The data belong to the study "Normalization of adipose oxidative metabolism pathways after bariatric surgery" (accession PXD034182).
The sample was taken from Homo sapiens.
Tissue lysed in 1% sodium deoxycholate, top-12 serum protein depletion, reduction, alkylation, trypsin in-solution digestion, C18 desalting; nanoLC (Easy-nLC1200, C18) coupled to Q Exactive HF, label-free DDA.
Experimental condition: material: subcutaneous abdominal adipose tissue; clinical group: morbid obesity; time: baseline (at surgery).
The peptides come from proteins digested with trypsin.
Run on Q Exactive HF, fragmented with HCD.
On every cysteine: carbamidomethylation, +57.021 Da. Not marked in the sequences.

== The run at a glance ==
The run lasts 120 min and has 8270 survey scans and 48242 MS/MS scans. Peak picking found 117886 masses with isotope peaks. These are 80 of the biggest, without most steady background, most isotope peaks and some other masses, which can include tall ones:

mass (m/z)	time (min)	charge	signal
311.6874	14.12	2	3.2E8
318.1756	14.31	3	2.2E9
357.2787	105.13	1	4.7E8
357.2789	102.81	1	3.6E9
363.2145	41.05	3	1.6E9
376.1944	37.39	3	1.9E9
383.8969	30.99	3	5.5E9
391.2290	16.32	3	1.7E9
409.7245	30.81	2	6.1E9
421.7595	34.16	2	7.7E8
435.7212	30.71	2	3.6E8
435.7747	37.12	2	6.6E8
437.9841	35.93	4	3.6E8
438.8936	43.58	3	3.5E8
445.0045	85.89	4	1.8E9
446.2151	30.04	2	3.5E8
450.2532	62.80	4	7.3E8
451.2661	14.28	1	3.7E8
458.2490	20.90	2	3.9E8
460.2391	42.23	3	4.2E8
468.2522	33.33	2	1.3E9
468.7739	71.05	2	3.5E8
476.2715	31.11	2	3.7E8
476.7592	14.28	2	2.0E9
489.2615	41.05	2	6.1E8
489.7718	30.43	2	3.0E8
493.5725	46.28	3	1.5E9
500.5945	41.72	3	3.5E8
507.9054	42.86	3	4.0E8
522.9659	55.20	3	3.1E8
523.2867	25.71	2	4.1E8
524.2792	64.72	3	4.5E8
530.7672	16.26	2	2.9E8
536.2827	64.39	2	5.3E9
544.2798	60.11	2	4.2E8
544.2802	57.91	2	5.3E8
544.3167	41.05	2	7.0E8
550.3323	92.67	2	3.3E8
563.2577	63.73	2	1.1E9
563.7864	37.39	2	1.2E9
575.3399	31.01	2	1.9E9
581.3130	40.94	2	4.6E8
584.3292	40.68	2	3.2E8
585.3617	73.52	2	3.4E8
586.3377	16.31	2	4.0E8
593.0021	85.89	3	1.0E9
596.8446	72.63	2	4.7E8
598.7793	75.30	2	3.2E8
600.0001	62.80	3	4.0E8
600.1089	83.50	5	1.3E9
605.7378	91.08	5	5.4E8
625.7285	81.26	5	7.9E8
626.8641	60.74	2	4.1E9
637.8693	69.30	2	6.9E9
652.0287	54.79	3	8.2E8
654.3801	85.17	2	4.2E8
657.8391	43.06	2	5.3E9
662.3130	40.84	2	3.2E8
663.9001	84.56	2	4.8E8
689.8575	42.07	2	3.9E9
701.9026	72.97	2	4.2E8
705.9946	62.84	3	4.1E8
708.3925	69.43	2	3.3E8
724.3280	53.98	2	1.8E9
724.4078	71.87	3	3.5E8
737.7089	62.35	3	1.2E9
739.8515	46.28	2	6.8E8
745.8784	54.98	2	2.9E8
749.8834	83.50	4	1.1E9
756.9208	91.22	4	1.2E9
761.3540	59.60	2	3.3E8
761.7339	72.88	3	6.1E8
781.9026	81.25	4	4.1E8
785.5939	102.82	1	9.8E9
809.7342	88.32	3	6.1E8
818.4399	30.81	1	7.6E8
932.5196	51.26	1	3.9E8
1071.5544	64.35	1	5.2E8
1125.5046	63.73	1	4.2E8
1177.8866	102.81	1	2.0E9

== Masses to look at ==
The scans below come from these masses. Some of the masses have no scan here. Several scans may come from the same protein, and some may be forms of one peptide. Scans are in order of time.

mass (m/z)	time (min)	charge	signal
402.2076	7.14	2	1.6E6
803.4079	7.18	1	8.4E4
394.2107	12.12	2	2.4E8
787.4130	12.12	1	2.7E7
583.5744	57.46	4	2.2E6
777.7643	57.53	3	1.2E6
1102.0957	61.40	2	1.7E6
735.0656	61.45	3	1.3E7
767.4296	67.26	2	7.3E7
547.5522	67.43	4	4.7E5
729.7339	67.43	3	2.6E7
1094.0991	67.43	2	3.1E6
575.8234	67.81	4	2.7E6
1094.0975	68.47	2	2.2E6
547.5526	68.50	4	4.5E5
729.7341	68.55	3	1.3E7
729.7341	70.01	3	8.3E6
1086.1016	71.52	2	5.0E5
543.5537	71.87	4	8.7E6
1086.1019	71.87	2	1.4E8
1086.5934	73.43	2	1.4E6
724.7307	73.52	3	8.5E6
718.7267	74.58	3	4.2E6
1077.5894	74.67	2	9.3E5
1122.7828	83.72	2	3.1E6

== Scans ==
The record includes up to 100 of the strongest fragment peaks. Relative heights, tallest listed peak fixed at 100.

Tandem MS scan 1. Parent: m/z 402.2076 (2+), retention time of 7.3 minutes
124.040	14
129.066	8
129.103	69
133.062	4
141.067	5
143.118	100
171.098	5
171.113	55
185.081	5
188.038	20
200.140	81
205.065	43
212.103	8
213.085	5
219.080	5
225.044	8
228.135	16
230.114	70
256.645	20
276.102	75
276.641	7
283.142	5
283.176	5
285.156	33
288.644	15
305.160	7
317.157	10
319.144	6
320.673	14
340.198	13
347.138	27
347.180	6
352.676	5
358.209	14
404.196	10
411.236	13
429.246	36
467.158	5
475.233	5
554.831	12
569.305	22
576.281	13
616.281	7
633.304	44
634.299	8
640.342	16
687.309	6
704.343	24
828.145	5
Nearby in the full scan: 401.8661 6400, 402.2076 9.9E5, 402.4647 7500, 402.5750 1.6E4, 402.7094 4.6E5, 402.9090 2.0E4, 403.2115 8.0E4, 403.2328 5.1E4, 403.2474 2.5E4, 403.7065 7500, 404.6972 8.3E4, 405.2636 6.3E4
Annotation:
133.06 y1
230.11 y2
358.21 y3
429.25 y4
576.28 y5
288.64 y5 2+
633.30 y6
317.16 y6 2+
704.34 y7
352.68 y7 2+
171.11 b2
228.14 b3
212.10 y2-H2O
213.09 y2-NH3
340.20 y3-H2O
411.24 y4-H2O
256.65 y5-CH4SO 2+
569.31 y6-CH4SO
616.28 y6-NH3
285.16 y6-CH4SO 2+
640.34 y7-CH4SO
687.31 y7-NH3
320.67 y7-CH4SO 2+
143.12 a2
200.14 a3
129.07 int. AG
205.07 int. GM(+15.99)
219.08 int. M(+15.99)A
276.10 int. AGM(+15.99)
347.14 int. AGM(+15.99)A
404.20 int. GM(+15.99)AK
Likeliest peptide: VAGM(+15.99)AKPN - 0.99
Protein: Fatty acid-binding protein, adipocyte (FABP4, P15090)

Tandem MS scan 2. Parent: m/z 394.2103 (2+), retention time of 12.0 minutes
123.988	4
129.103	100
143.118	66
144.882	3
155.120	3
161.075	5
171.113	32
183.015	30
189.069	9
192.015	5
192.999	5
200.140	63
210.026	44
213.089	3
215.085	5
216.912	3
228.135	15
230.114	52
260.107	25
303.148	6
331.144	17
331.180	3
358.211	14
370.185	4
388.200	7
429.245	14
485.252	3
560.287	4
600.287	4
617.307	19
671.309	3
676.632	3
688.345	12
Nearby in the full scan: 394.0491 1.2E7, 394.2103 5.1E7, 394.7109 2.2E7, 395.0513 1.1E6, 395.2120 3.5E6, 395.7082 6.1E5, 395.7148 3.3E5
Against scan 1, the neutral mass is about 15.99 Da lighter. The peaks in common include scan 1's b2, b3, y2, y3 and y4. Moved by the same mass: that scan's y5 to 560.29, y6 to 617.31, y7 to 688.35.
Annotation:
230.11 y2
358.21 y3
429.25 y4
560.29 y5
617.31 y6
688.35 y7
171.11 b2
228.14 b3
213.09 y2-NH3
600.29 y6-NH3
143.12 a2
200.14 a3
161.08 int. GM-CO
189.07 int. GM
260.11 int. AGM
331.14 int. AGMA
331.18 int. MAK
388.20 int. GMAK
Likeliest peptide: VAGMAKPN - 0.99
Protein: Fatty acid-binding protein, adipocyte (FABP4, P15090)

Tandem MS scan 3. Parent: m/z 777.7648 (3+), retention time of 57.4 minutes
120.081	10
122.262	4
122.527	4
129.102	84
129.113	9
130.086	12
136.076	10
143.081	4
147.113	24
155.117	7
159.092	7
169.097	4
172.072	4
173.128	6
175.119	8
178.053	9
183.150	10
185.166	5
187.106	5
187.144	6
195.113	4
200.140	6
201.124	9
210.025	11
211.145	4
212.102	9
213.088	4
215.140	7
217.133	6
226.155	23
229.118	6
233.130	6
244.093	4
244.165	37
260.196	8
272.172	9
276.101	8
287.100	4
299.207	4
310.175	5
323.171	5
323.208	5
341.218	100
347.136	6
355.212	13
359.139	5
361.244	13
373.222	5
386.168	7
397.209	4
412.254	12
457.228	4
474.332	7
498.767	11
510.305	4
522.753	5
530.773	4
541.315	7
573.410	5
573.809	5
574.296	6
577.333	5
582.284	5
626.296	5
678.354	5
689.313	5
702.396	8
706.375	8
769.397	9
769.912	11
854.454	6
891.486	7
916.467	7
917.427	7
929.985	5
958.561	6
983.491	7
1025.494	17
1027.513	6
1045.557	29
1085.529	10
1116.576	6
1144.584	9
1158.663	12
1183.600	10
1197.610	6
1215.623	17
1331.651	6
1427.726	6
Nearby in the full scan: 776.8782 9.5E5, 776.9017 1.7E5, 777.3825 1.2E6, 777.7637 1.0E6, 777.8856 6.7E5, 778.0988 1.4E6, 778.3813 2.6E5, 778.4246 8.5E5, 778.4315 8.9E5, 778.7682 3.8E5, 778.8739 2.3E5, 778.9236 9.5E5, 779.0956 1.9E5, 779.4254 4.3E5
Annotation:
147.11 y1
260.20 y2
361.24 y3
474.33 y4
373.22 y7 2+
958.56 y9
1158.66 y11
299.21 b3
574.30 b6
702.40 b7
530.77 b10 2+
129.10 y1-H2O
130.09 y1-NH3
211.15 b2-NH3
510.31 b6-CH4SO
678.35 b13-H2O 2+
Likeliest peptide: KVAGM(+15.99)AKPNM(+15.99)IISVNGDVITIK - 0.90
Protein: Fatty acid-binding protein, adipocyte (FABP4, P15090)

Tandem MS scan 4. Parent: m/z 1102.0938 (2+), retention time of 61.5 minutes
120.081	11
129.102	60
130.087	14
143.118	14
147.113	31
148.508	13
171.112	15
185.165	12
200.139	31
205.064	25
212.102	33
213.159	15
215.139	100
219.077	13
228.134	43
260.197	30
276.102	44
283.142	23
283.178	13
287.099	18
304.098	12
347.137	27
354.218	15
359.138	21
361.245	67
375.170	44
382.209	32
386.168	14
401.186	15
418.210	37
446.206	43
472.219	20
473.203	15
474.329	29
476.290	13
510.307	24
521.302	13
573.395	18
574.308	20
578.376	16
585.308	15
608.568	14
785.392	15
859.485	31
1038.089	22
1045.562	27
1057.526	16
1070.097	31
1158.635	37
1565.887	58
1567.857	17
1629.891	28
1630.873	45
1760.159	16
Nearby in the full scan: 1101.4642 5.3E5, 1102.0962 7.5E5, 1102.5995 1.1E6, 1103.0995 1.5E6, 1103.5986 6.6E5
Compared with scan 3, the neutral mass is about 128.10 Da lighter. Recurring here: scan 3's y1, y2, y3 and y4. Moved by the same mass: scan 3's b3 to 171.11 (b2 here), b6 to 446.21 (b5 here), b7 to 574.31 (b6 here).
Annotation:
147.11 y1
260.20 y2
361.25 y3
474.33 y4
573.40 y5
859.49 y8
1629.89 y15
171.11 b2
228.13 b3
375.17 b4
446.21 b5
574.31 b6
785.39 b8
129.10 y1-H2O
130.09 y1-NH3
1565.89 y15-CH4SO
382.21 b5-CH4SO
510.31 b6-CH4SO
143.12 a2
200.14 a3
418.21 a5
1070.10 precursor-CH4SO 2+
276.10 int. AGM(+15.99)
287.10 int. NGD
347.14 int. AGM(+15.99)A
359.14 int. PNM(+15.99)
386.17 int. VNGD
472.22 int. PNM(+15.99)I
585.31 int. PNM(+15.99)II
Likeliest peptide: VAGM(+15.99)AKPNM(+15.99)IISVNGDVITIK - 0.99
Protein: Fatty acid-binding protein, adipocyte (FABP4, P15090)

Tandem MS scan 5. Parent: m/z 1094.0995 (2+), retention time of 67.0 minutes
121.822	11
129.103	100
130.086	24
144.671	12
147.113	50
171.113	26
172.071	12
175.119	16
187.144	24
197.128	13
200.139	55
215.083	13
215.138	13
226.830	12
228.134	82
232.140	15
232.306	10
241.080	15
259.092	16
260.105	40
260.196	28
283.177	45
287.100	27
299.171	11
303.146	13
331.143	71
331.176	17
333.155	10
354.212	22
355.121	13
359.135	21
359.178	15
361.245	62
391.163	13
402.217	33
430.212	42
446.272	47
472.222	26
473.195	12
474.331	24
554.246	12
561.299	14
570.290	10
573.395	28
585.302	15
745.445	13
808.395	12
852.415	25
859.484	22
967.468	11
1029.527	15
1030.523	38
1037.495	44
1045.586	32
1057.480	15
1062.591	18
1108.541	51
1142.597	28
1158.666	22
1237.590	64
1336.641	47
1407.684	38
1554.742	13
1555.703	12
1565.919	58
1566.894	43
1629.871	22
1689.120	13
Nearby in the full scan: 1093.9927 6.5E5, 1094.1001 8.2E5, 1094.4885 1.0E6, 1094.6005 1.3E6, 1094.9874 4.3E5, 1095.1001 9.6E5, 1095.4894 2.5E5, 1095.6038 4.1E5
Relative to scan 4, the neutral mass is about 15.99 Da lighter. Shared peaks include that scan's b3, y1, y2, y3, y4, y5, y8 and y15. Shifted by that mass: scan 4's b4 to 359.18, b5 to 430.21.
Annotation:
147.11 y1
260.20 y2
361.25 y3
474.33 y4
573.40 y5
745.45 y7
859.48 y8
1045.59 y10
1158.67 y11
1629.87 y15
171.11 b2
228.13 b3
359.18 b4
430.21 b5
1029.53 b10
1142.60 b11
129.10 y1-H2O
130.09 y1-NH3
200.14 a3
402.22 a5
260.11 int. AGM
287.10 int. NGD
331.14 int. AGMA
472.22 int. PNM(+15.99)I
585.30 int. PNM(+15.99)II
Likeliest peptide: VAGMAKPNM(+15.99)IISVNGDVITIK - 0.99
Protein: Fatty acid-binding protein, adipocyte (FABP4, P15090)

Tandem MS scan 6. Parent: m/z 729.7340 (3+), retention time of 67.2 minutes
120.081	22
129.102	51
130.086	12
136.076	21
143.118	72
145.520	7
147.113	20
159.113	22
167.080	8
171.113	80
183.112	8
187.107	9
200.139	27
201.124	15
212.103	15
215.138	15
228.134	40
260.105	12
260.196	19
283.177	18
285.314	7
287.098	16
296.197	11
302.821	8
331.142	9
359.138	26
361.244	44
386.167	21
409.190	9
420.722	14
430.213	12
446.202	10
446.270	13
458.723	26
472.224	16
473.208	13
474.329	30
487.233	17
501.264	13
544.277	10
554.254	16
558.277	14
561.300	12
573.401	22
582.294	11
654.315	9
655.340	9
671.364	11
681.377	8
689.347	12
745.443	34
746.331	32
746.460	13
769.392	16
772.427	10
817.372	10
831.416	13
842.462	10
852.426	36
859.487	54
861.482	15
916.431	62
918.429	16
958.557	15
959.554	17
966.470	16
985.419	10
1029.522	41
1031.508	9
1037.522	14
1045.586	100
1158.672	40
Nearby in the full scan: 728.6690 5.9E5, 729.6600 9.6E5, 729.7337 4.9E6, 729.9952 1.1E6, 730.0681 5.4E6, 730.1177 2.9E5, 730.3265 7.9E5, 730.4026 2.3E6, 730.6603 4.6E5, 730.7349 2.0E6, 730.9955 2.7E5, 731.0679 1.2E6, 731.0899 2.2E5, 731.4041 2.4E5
Same neutral mass as scan 5, in a different charge state and at about the same time. The peaks in common include that scan's y2, y3, y4, y5, y7, y8, y10 and y11.
Annotation:
147.11 y1
260.20 y2
361.24 y3
474.33 y4
573.40 y5
745.44 y7
859.49 y8
958.56 y9
1045.59 y10
1158.67 y11
171.11 b2
228.13 b3
430.21 b5
916.43 b9
458.72 b9 2+
1029.52 b10
129.10 y1-H2O
130.09 y1-NH3
842.46 y8-NH3
143.12 a2
200.14 a3
159.11 int. SV-CO
183.11 int. IS-H2O
187.11 int. SV
201.12 int. IS
212.10 int. PN
215.14 int. IT
260.11 int. AGM
287.10 int. NGD
331.14 int. AGMA
359.14 int. PNM(+15.99)
386.17 int. VNGD
472.22 int. PNM(+15.99)I
487.23 int. KPNM(+15.99)
959.55 y9 isotope
Likeliest peptide: VAGMAKPNM(+15.99)IISVNGDVITIK - 0.90; else VAGM(+15.99)AKPNMIISVNGDVITIK - 0.05
Protein: Fatty acid-binding protein, adipocyte (FABP4, P15090)

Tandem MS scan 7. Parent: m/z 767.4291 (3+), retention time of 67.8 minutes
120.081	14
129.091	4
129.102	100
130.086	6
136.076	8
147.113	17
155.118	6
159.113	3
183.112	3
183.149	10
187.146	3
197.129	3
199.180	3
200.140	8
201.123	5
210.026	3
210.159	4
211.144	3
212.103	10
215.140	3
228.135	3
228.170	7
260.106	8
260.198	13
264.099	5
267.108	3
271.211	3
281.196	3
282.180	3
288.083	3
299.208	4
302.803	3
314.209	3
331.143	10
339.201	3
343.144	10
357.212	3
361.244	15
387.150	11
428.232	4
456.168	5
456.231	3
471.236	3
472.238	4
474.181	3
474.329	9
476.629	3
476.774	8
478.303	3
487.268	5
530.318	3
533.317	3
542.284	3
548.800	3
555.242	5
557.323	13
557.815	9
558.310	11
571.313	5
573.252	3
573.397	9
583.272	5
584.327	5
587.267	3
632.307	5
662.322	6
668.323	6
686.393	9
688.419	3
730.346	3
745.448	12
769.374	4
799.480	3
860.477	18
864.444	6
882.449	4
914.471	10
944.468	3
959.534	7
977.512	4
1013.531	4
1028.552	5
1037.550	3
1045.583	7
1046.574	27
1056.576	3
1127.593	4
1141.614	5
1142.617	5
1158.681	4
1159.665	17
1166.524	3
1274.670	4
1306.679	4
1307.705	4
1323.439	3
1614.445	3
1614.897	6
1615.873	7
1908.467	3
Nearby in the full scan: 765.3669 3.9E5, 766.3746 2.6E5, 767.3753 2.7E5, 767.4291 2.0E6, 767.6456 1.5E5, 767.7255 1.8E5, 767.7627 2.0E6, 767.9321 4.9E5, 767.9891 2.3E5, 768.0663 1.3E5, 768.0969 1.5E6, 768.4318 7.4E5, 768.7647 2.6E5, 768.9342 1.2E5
Relative to scan 3, this peptide measures about 31.01 Da lighter. Recurring here: scan 3's b3, y1, y2, y3 and y4.
Annotation:
147.11 y1
260.20 y2
361.24 y3
474.33 y4
573.40 y5
688.42 y6
745.45 y7
860.48 y8
959.53 y9
1046.57 y10
1159.67 y11
1614.90 y15
228.17 b2
299.21 b3
487.27 b5
558.31 b6
686.39 b7
1028.55 b10
1141.61 b11
571.31 b11 2+
864.44 b17 2+
129.10 y1-H2O
130.09 y1-NH3
1142.62 y11-NH3
210.16 b2-H2O
211.14 b2-NH3
281.20 b3-H2O
282.18 b3-NH3
339.20 b4-NH3
271.21 a3
228.14 int. VAG
260.11 int. AGM
288.08 int. N(+0.98)GD
314.21 int. IIS
331.14 int. AGMA
343.14 int. PNM
387.15 int. VN(+0.98)GD
428.23 int. MAKP
456.23 int. PNMI
471.24 int. KPNM
Likeliest peptide: KVAGMAKPNMIISVN(+0.98)GDVITIK - 0.99
Protein: Fatty acid-binding protein, adipocyte (FABP4, P15090)

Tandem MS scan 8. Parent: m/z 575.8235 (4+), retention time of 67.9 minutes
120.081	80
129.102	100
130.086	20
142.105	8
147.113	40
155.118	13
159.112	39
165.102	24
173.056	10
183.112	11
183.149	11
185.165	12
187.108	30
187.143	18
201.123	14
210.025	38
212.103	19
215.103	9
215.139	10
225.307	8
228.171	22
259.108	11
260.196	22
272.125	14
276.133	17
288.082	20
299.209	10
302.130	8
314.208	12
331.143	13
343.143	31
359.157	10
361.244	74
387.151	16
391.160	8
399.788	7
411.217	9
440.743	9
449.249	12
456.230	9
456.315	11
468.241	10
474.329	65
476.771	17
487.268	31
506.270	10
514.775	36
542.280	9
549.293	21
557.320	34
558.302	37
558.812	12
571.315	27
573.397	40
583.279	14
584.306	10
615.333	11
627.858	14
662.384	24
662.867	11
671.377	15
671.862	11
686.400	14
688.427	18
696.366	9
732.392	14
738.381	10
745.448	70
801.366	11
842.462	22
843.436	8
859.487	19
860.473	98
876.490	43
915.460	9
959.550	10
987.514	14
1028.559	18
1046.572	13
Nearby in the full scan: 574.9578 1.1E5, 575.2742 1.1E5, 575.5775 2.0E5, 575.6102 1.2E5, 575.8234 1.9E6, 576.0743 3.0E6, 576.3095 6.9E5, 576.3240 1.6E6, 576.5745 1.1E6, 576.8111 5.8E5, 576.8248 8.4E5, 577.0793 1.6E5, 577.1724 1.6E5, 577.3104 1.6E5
Same neutral mass as scan 7, at another charge and at about the same time. Recurring here: scan 7's y3, y4, y5, y6, y7, y8, y9 and y10.
Annotation:
147.11 y1
260.20 y2
361.24 y3
474.33 y4
573.40 y5
688.43 y6
745.45 y7
860.47 y8
959.55 y9
1046.57 y10
228.17 b2
299.21 b3
487.27 b5
558.30 b6
686.40 b7
449.25 b9 2+
514.78 b10 2+
571.32 b11 2+
627.86 b12 2+
671.38 b13 2+
129.10 y1-H2O
130.09 y1-NH3
456.32 y4-H2O
842.46 y8-H2O
843.44 y8-NH3
1028.56 y10-H2O
440.74 b9-NH3 2+
662.87 b13-NH3 2+
159.11 int. SV-CO
173.06 int. N(+0.98)G
183.11 int. IS-H2O
187.11 int. SV
187.14 int. IT-CO
201.12 int. IS
212.10 int. PN
215.10 int. VN(+0.98)
215.14 int. IT
272.13 int. VN(+0.98)G
288.08 int. N(+0.98)GD
314.21 int. IIS
331.14 int. AGMA
343.14 int. PNM
359.16 int. SVN(+0.98)G
387.15 int. VN(+0.98)GD
456.23 int. PNMI
Likeliest peptide: KVAGMAKPNMIISVN(+0.98)GDVITIK - 0.98
Protein: Fatty acid-binding protein, adipocyte (FABP4, P15090)

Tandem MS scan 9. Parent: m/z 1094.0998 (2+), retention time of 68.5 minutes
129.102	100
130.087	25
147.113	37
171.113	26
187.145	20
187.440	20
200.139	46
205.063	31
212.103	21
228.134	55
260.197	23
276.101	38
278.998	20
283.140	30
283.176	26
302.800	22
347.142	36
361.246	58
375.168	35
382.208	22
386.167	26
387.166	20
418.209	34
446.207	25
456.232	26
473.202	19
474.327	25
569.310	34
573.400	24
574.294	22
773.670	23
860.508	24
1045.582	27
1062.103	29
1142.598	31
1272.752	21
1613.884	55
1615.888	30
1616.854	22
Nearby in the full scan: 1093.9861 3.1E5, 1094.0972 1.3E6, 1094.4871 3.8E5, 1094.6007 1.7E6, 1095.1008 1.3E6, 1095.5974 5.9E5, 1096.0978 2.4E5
The same precursor as scan 5, but 2 min later. A modification may sit on another residue here, which would move the fragments between the two sites. Shared peaks include that scan's b3, b11, y1, y2, y3, y4, y5 and y10.
Annotation:
147.11 y1
260.20 y2
361.25 y3
474.33 y4
573.40 y5
1045.58 y10
1613.88 y15
171.11 b2
228.13 b3
375.17 b4
446.21 b5
574.29 b6
1142.60 b11
129.10 y1-H2O
130.09 y1-NH3
382.21 b5-CH4SO
200.14 a3
418.21 a5
1062.10 precursor-CH4SO 2+
205.06 int. GM(+15.99)
212.10 int. PN
276.10 int. AGM(+15.99)
386.17 int. VNGD
569.31 int. PNMII
Likeliest peptide: VAGM(+15.99)AKPNMIISVNGDVITIK - 0.99
Protein: Fatty acid-binding protein, adipocyte (FABP4, P15090)

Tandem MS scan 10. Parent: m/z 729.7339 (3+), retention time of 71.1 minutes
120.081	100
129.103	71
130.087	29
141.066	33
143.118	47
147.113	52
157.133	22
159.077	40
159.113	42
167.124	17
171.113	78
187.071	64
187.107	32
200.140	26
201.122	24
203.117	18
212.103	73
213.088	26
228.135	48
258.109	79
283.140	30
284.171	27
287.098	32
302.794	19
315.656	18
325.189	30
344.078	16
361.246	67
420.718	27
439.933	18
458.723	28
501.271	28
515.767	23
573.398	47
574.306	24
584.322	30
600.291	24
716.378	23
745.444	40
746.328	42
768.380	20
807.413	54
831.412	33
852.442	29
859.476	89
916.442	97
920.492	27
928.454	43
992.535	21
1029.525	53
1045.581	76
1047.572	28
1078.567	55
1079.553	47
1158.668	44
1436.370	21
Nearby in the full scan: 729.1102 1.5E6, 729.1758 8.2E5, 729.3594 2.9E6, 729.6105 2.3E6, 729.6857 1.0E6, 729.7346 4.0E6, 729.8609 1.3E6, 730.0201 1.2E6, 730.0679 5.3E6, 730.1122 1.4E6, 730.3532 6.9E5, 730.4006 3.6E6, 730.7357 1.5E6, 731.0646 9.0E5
The same precursor as scan 6, but 4 min later. A modification may sit on another residue here, which would move the fragments between the two sites. Recurring here: scan 6's b9 2+, b10, y1, y3, y5, y7, y10 and y11.
Annotation:
147.11 y1
361.25 y3
573.40 y5
745.44 y7
1045.58 y10
1158.67 y11
171.11 b2
228.14 b3
574.31 b6
916.44 b9
458.72 b9 2+
1029.53 b10
129.10 y1-H2O
130.09 y1-NH3
768.38 b8-NH3
852.44 b9-CH4SO
143.12 a2
200.14 a3
287.10 int. NGD
Likeliest peptide: VAGM(+15.99)AKPNMIISVNGDVITIK - 0.80; else VAGMAKPNM(+15.99)IISVNGDVITIK - 0.15
Protein: Fatty acid-binding protein, adipocyte (FABP4, P15090)

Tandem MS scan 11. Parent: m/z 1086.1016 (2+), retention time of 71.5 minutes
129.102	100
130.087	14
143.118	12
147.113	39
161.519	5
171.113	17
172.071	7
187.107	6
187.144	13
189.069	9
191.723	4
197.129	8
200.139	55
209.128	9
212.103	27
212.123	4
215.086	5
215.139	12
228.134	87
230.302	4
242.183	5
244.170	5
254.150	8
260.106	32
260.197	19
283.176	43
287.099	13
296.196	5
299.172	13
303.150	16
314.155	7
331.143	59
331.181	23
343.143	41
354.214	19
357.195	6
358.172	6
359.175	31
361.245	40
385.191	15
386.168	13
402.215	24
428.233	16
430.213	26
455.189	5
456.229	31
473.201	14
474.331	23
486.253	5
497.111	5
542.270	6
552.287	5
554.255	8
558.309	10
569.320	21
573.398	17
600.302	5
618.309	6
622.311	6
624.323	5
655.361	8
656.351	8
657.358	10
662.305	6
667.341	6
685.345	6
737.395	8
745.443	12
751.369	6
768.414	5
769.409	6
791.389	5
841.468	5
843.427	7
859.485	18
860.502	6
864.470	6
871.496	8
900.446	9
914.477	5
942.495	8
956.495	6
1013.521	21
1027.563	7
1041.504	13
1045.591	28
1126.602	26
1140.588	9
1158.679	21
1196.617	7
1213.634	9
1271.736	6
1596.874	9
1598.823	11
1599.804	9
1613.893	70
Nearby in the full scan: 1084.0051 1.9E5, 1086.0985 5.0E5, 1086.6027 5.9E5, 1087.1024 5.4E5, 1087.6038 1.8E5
Relative to scan 6, this peptide measures about 15.99 Da lighter. Shared peaks include scan 6's y2, y3, y4, y5, y7, y8, y10 and y11. Moved by the same mass: scan 6's b9 to 900.45, b10 to 1013.52.
Annotation:
147.11 y1
260.20 y2
361.25 y3
474.33 y4
573.40 y5
745.44 y7
859.49 y8
1045.59 y10
1158.68 y11
1271.74 y12
1613.89 y15
871.50 y16 2+
171.11 b2
228.13 b3
359.18 b4
430.21 b5
558.31 b6
655.36 b7
769.41 b8
900.45 b9
1013.52 b10
1126.60 b11
1213.63 b12
1598.82 b16
956.50 b19 2+
129.10 y1-H2O
130.09 y1-NH3
841.47 y8-H2O
1027.56 y10-H2O
1596.87 y15-NH3
1196.62 b12-NH3
791.39 b16-NH3 2+
143.12 a2
200.14 a3
331.18 a4
402.22 a5
172.07 int. NG
187.11 int. SV
187.14 int. IT-CO
189.07 int. GM
197.13 int. IT-H2O
212.10 int. PN
215.14 int. IT
260.11 int. AGM
287.10 int. NGD
331.14 int. AGMA
343.14 int. PNM
358.17 int. SVNG
386.17 int. VNGD
428.23 int. MAKP
456.23 int. PNMI
Likeliest peptide: VAGMAKPNMIISVNGDVITIK - 0.99
Protein: Fatty acid-binding protein, adipocyte (FABP4, P15090)

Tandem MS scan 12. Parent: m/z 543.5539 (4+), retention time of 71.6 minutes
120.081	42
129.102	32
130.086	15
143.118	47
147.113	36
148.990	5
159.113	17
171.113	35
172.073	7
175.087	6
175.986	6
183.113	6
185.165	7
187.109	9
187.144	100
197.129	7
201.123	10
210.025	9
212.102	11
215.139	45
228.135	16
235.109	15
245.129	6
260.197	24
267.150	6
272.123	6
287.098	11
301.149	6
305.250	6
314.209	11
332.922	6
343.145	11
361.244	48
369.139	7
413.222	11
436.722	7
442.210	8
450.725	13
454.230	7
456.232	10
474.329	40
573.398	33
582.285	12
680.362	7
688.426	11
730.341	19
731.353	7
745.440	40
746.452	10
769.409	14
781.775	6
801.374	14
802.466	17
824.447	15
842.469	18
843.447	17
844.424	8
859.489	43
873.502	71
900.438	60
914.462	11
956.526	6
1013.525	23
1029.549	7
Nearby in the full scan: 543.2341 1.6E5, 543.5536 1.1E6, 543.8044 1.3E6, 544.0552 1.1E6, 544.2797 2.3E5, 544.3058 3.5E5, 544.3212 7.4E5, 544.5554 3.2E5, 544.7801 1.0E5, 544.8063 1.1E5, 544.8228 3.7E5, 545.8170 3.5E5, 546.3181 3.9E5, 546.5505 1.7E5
Same neutral mass as scan 11, at another charge and at about the same time. Recurring here: scan 11's b10, y1, y2, y3, y4, y5, y7 and y8.
Annotation:
147.11 y1
260.20 y2
361.24 y3
474.33 y4
573.40 y5
688.43 y6
745.44 y7
859.49 y8
171.11 b2
228.14 b3
769.41 b8
900.44 b9
450.73 b9 2+
1013.53 b10
129.10 y1-H2O
130.09 y1-NH3
842.47 y8-NH3
442.21 b9-NH3 2+
143.12 a2
159.11 int. SV-CO
172.07 int. NG
183.11 int. IS-H2O
187.11 int. SV
187.14 int. IT-CO
197.13 int. IT-H2O
201.12 int. IS
212.10 int. PN
215.14 int. IT
272.12 int. GDV
287.10 int. NGD
301.15 int. SVN
314.21 int. IIS
343.15 int. PNM
Likeliest peptide: VAGMAKPNMIISVNGDVITIK - 0.99
Protein: Fatty acid-binding protein, adipocyte (FABP4, P15090)

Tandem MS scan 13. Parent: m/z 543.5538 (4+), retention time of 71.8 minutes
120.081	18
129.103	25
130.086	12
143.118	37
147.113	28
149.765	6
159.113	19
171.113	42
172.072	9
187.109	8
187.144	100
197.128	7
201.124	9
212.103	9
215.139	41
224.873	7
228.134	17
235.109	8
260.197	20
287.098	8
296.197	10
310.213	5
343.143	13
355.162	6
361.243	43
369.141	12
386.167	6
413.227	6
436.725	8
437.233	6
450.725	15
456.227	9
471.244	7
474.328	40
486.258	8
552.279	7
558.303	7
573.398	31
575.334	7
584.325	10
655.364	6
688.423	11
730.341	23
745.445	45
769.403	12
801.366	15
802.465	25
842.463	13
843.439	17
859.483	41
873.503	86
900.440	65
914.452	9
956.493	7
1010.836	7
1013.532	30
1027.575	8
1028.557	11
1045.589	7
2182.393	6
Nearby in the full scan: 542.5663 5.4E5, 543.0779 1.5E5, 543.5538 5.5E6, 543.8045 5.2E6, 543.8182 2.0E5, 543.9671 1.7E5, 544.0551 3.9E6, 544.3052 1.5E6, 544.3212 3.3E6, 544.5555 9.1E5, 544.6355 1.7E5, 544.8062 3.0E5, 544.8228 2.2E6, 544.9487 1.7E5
The same precursor as scan 12 and at about the same time. Shared peaks include scan 12's y1, y2, y3, y4, y5, y6, y7 and y8.
Annotation:
147.11 y1
260.20 y2
361.24 y3
474.33 y4
573.40 y5
688.42 y6
745.45 y7
859.48 y8
1045.59 y10
171.11 b2
228.13 b3
558.30 b6
655.36 b7
769.40 b8
900.44 b9
450.73 b9 2+
1013.53 b10
956.49 b19 2+
129.10 y1-H2O
130.09 y1-NH3
842.46 y8-NH3
1027.58 y10-H2O
1028.56 y10-NH3
143.12 a2
159.11 int. SV-CO
172.07 int. NG
187.11 int. SV
187.14 int. IT-CO
197.13 int. IT-H2O
201.12 int. IS
212.10 int. PN
215.14 int. IT
287.10 int. NGD
343.14 int. PNM
386.17 int. VNGD
456.23 int. PNMI
Likeliest peptide: VAGMAKPNMIISVNGDVITIK - 0.99
Protein: Fatty acid-binding protein, adipocyte (FABP4, P15090)

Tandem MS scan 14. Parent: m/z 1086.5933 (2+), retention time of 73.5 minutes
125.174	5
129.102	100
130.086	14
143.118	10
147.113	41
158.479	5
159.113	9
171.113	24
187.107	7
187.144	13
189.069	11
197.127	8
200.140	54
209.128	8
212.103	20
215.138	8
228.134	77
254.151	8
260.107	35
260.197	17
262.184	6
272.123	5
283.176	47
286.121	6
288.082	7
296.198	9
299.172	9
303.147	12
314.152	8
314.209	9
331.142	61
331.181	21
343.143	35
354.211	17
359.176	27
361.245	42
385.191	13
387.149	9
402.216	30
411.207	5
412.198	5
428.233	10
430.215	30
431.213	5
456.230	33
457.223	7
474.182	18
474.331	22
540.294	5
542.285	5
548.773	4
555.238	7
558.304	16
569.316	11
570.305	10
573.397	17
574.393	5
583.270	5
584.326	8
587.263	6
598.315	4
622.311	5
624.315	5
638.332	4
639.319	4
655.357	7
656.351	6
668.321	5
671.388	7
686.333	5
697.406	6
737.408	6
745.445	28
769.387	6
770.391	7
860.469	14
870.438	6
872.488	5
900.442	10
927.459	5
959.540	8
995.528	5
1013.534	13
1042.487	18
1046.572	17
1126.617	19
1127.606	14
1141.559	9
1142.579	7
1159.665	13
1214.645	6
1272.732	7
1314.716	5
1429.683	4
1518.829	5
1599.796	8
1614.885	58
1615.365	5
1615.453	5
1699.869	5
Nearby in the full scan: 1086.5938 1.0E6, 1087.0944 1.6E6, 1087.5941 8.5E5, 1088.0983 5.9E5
Against scan 11, the neutral mass is about 0.98 Da heavier. Recurring here: that scan's b10, b11, y1, y2, y3, y4, y5 and y7. Shifted by that mass: that scan's b16 to 1599.80, y8 to 860.47, y10 to 1046.57, y11 to 1159.67, y12 to 1272.73.
Annotation:
147.11 y1
260.20 y2
361.25 y3
474.33 y4
573.40 y5
745.45 y7
860.47 y8
959.54 y9
1046.57 y10
1159.67 y11
1272.73 y12
1614.89 y15
171.11 b2
228.13 b3
359.18 b4
430.22 b5
558.30 b6
655.36 b7
769.39 b8
900.44 b9
1013.53 b10
1126.62 b11
1599.80 b16
129.10 y1-H2O
130.09 y1-NH3
671.39 y6-NH3
412.20 b5-H2O
540.29 b6-H2O
638.33 b7-NH3
995.53 b10-H2O
598.32 b12-H2O 2+
143.12 a2
200.14 a3
331.18 a4
402.22 a5
159.11 int. SV-CO
187.11 int. SV
187.14 int. IT-CO
189.07 int. GM
197.13 int. IT-H2O
212.10 int. PN
215.14 int. IT
260.11 int. AGM
272.12 int. VN(+0.98)G
288.08 int. N(+0.98)GD
296.20 int. IIS-H2O
314.21 int. IIS
331.14 int. AGMA
343.14 int. PNM
387.15 int. VN(+0.98)GD
428.23 int. MAKP
456.23 int. PNMI
569.32 int. PNMII
Likeliest peptide: VAGMAKPNMIISVN(+0.98)GDVITIK - 0.99
Protein: Fatty acid-binding protein, adipocyte (FABP4, P15090)

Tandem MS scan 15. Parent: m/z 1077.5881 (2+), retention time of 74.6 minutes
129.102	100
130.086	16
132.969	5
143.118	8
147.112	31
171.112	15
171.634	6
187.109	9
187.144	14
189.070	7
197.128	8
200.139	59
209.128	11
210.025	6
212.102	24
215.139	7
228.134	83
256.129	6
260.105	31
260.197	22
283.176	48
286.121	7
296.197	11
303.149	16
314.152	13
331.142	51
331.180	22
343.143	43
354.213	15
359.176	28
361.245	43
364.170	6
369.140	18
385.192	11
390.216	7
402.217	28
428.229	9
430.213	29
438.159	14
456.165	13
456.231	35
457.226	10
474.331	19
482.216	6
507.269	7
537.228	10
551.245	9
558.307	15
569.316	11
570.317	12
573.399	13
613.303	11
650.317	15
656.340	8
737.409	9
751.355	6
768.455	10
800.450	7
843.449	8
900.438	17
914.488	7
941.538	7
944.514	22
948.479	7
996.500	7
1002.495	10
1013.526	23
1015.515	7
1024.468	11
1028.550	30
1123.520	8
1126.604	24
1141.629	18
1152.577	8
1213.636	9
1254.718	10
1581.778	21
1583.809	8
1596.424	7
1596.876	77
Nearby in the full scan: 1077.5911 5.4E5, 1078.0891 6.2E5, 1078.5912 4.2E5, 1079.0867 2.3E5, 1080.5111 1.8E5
Relative to scan 13, this peptide measures about 17.02 Da lighter. Shared peaks include that scan's b6, b9, b10, y1, y2, y3, y4 and y5. Moved by the same mass: scan 13's y10 to 1028.55.
Annotation:
147.11 y1
260.20 y2
361.25 y3
474.33 y4
573.40 y5
941.54 y9
1028.55 y10
1141.63 y11
1254.72 y12
1596.88 y15
171.11 b2
228.13 b3
359.18 b4
430.21 b5
558.31 b6
900.44 b9
1013.53 b10
507.27 b10 2+
1126.60 b11
1213.64 b12
1581.78 b16
129.10 y1-H2O
130.09 y1-NH3
996.50 b10-NH3
143.12 a2
200.14 a3
331.18 a4
402.22 a5
187.11 int. SV
187.14 int. IT-CO
189.07 int. GM
197.13 int. IT-H2O
212.10 int. PN
215.14 int. IT
260.11 int. AGM
331.14 int. AGMA
343.14 int. PNM
369.14 int. VN(-17.03)GD
456.23 int. PNMI
656.34 int. PNMIIS
Likeliest peptide: VAGMAKPNMIISVN(-17.03)GDVITIK - 0.70
Protein: Fatty acid-binding protein, adipocyte (FABP4, P15090), if the peptide is right

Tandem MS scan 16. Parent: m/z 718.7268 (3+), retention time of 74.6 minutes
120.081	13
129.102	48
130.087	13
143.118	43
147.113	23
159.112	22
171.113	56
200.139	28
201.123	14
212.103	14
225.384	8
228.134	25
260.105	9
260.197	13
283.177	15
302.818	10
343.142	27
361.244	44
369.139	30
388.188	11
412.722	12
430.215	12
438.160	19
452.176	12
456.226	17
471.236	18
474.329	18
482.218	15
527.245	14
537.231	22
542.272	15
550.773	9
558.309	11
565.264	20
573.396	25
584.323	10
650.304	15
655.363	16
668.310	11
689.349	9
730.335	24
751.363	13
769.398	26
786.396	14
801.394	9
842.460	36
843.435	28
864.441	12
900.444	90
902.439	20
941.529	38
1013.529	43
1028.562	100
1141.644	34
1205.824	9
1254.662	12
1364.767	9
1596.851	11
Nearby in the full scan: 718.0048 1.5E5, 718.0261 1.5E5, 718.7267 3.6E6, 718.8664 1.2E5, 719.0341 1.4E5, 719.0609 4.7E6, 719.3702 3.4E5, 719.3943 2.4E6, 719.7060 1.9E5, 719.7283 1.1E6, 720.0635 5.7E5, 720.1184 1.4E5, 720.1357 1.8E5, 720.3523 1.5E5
Against scan 13, this peptide measures about 17.03 Da lighter. Recurring here: that scan's b8, b9, b10, y1, y2, y3, y4 and y5. Shifted by that mass: scan 13's y8 to 842.46, y10 to 1028.56.
Annotation:
147.11 y1
260.20 y2
361.24 y3
474.33 y4
573.40 y5
842.46 y8
941.53 y9
1028.56 y10
1141.64 y11
1596.85 y15
171.11 b2
228.13 b3
430.22 b5
558.31 b6
655.36 b7
769.40 b8
900.44 b9
1013.53 b10
129.10 y1-H2O
130.09 y1-NH3
143.12 a2
200.14 a3
201.12 int. IS
212.10 int. PN
260.11 int. AGM
343.14 int. PNM
369.14 int. VN(-17.03)GD
456.23 int. PNMI
471.24 int. KPNM
Likeliest peptide: VAGMAKPNMIISVN(-17.03)GDVITIK - 0.70
Protein: Fatty acid-binding protein, adipocyte (FABP4, P15090), if the peptide is right

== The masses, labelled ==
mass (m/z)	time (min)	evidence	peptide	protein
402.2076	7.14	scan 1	VAGM(+15.99)AKPN	FABP4
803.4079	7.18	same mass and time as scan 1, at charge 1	VAGM(+15.99)AKPN	FABP4
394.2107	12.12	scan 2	VAGMAKPN	FABP4
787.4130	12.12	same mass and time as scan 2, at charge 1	VAGMAKPN	FABP4
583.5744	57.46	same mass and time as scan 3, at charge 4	KVAGM(+15.99)AKPNM(+15.99)IISVNGDVITIK	FABP4
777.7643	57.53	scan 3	KVAGM(+15.99)AKPNM(+15.99)IISVNGDVITIK	FABP4
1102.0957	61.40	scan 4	VAGM(+15.99)AKPNM(+15.99)IISVNGDVITIK	FABP4
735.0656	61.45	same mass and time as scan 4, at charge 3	VAGM(+15.99)AKPNM(+15.99)IISVNGDVITIK	FABP4
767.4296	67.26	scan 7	KVAGMAKPNMIISVN(+0.98)GDVITIK	FABP4
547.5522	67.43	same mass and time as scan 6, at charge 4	VAGMAKPNM(+15.99)IISVNGDVITIK (site uncertain)	FABP4
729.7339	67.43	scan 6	VAGMAKPNM(+15.99)IISVNGDVITIK (site uncertain)	FABP4
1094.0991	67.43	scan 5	VAGMAKPNM(+15.99)IISVNGDVITIK	FABP4
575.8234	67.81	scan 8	KVAGMAKPNMIISVN(+0.98)GDVITIK	FABP4
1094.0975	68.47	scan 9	VAGM(+15.99)AKPNMIISVNGDVITIK	FABP4
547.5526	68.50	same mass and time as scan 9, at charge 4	VAGM(+15.99)AKPNMIISVNGDVITIK	FABP4
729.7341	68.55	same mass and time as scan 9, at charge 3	VAGM(+15.99)AKPNMIISVNGDVITIK	FABP4
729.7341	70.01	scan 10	VAGM(+15.99)AKPNMIISVNGDVITIK (site uncertain)	FABP4
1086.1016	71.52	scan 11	VAGMAKPNMIISVNGDVITIK	FABP4
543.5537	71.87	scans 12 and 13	VAGMAKPNMIISVNGDVITIK	FABP4
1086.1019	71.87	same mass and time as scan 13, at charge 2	VAGMAKPNMIISVNGDVITIK	FABP4
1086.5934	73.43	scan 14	VAGMAKPNMIISVN(+0.98)GDVITIK	FABP4
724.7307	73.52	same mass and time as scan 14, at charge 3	VAGMAKPNMIISVN(+0.98)GDVITIK	FABP4
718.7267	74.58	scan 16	VAGMAKPNMIISVN(-17.03)GDVITIK (uncertain)	FABP4, if the peptide is right
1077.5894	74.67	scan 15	VAGMAKPNMIISVN(-17.03)GDVITIK (uncertain)	FABP4, if the peptide is right
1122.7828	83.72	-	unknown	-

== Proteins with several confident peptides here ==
- Scans 1, 2, 3, 4, 5, 6, 7, 8, 9, 10, 11, 12, 13 and 14: 3 peptides of Fatty acid-binding protein, adipocyte (FABP4, P15090). These scans cover residues 32-53 of its 132 residues. Scans 15 and 16 may belong here too.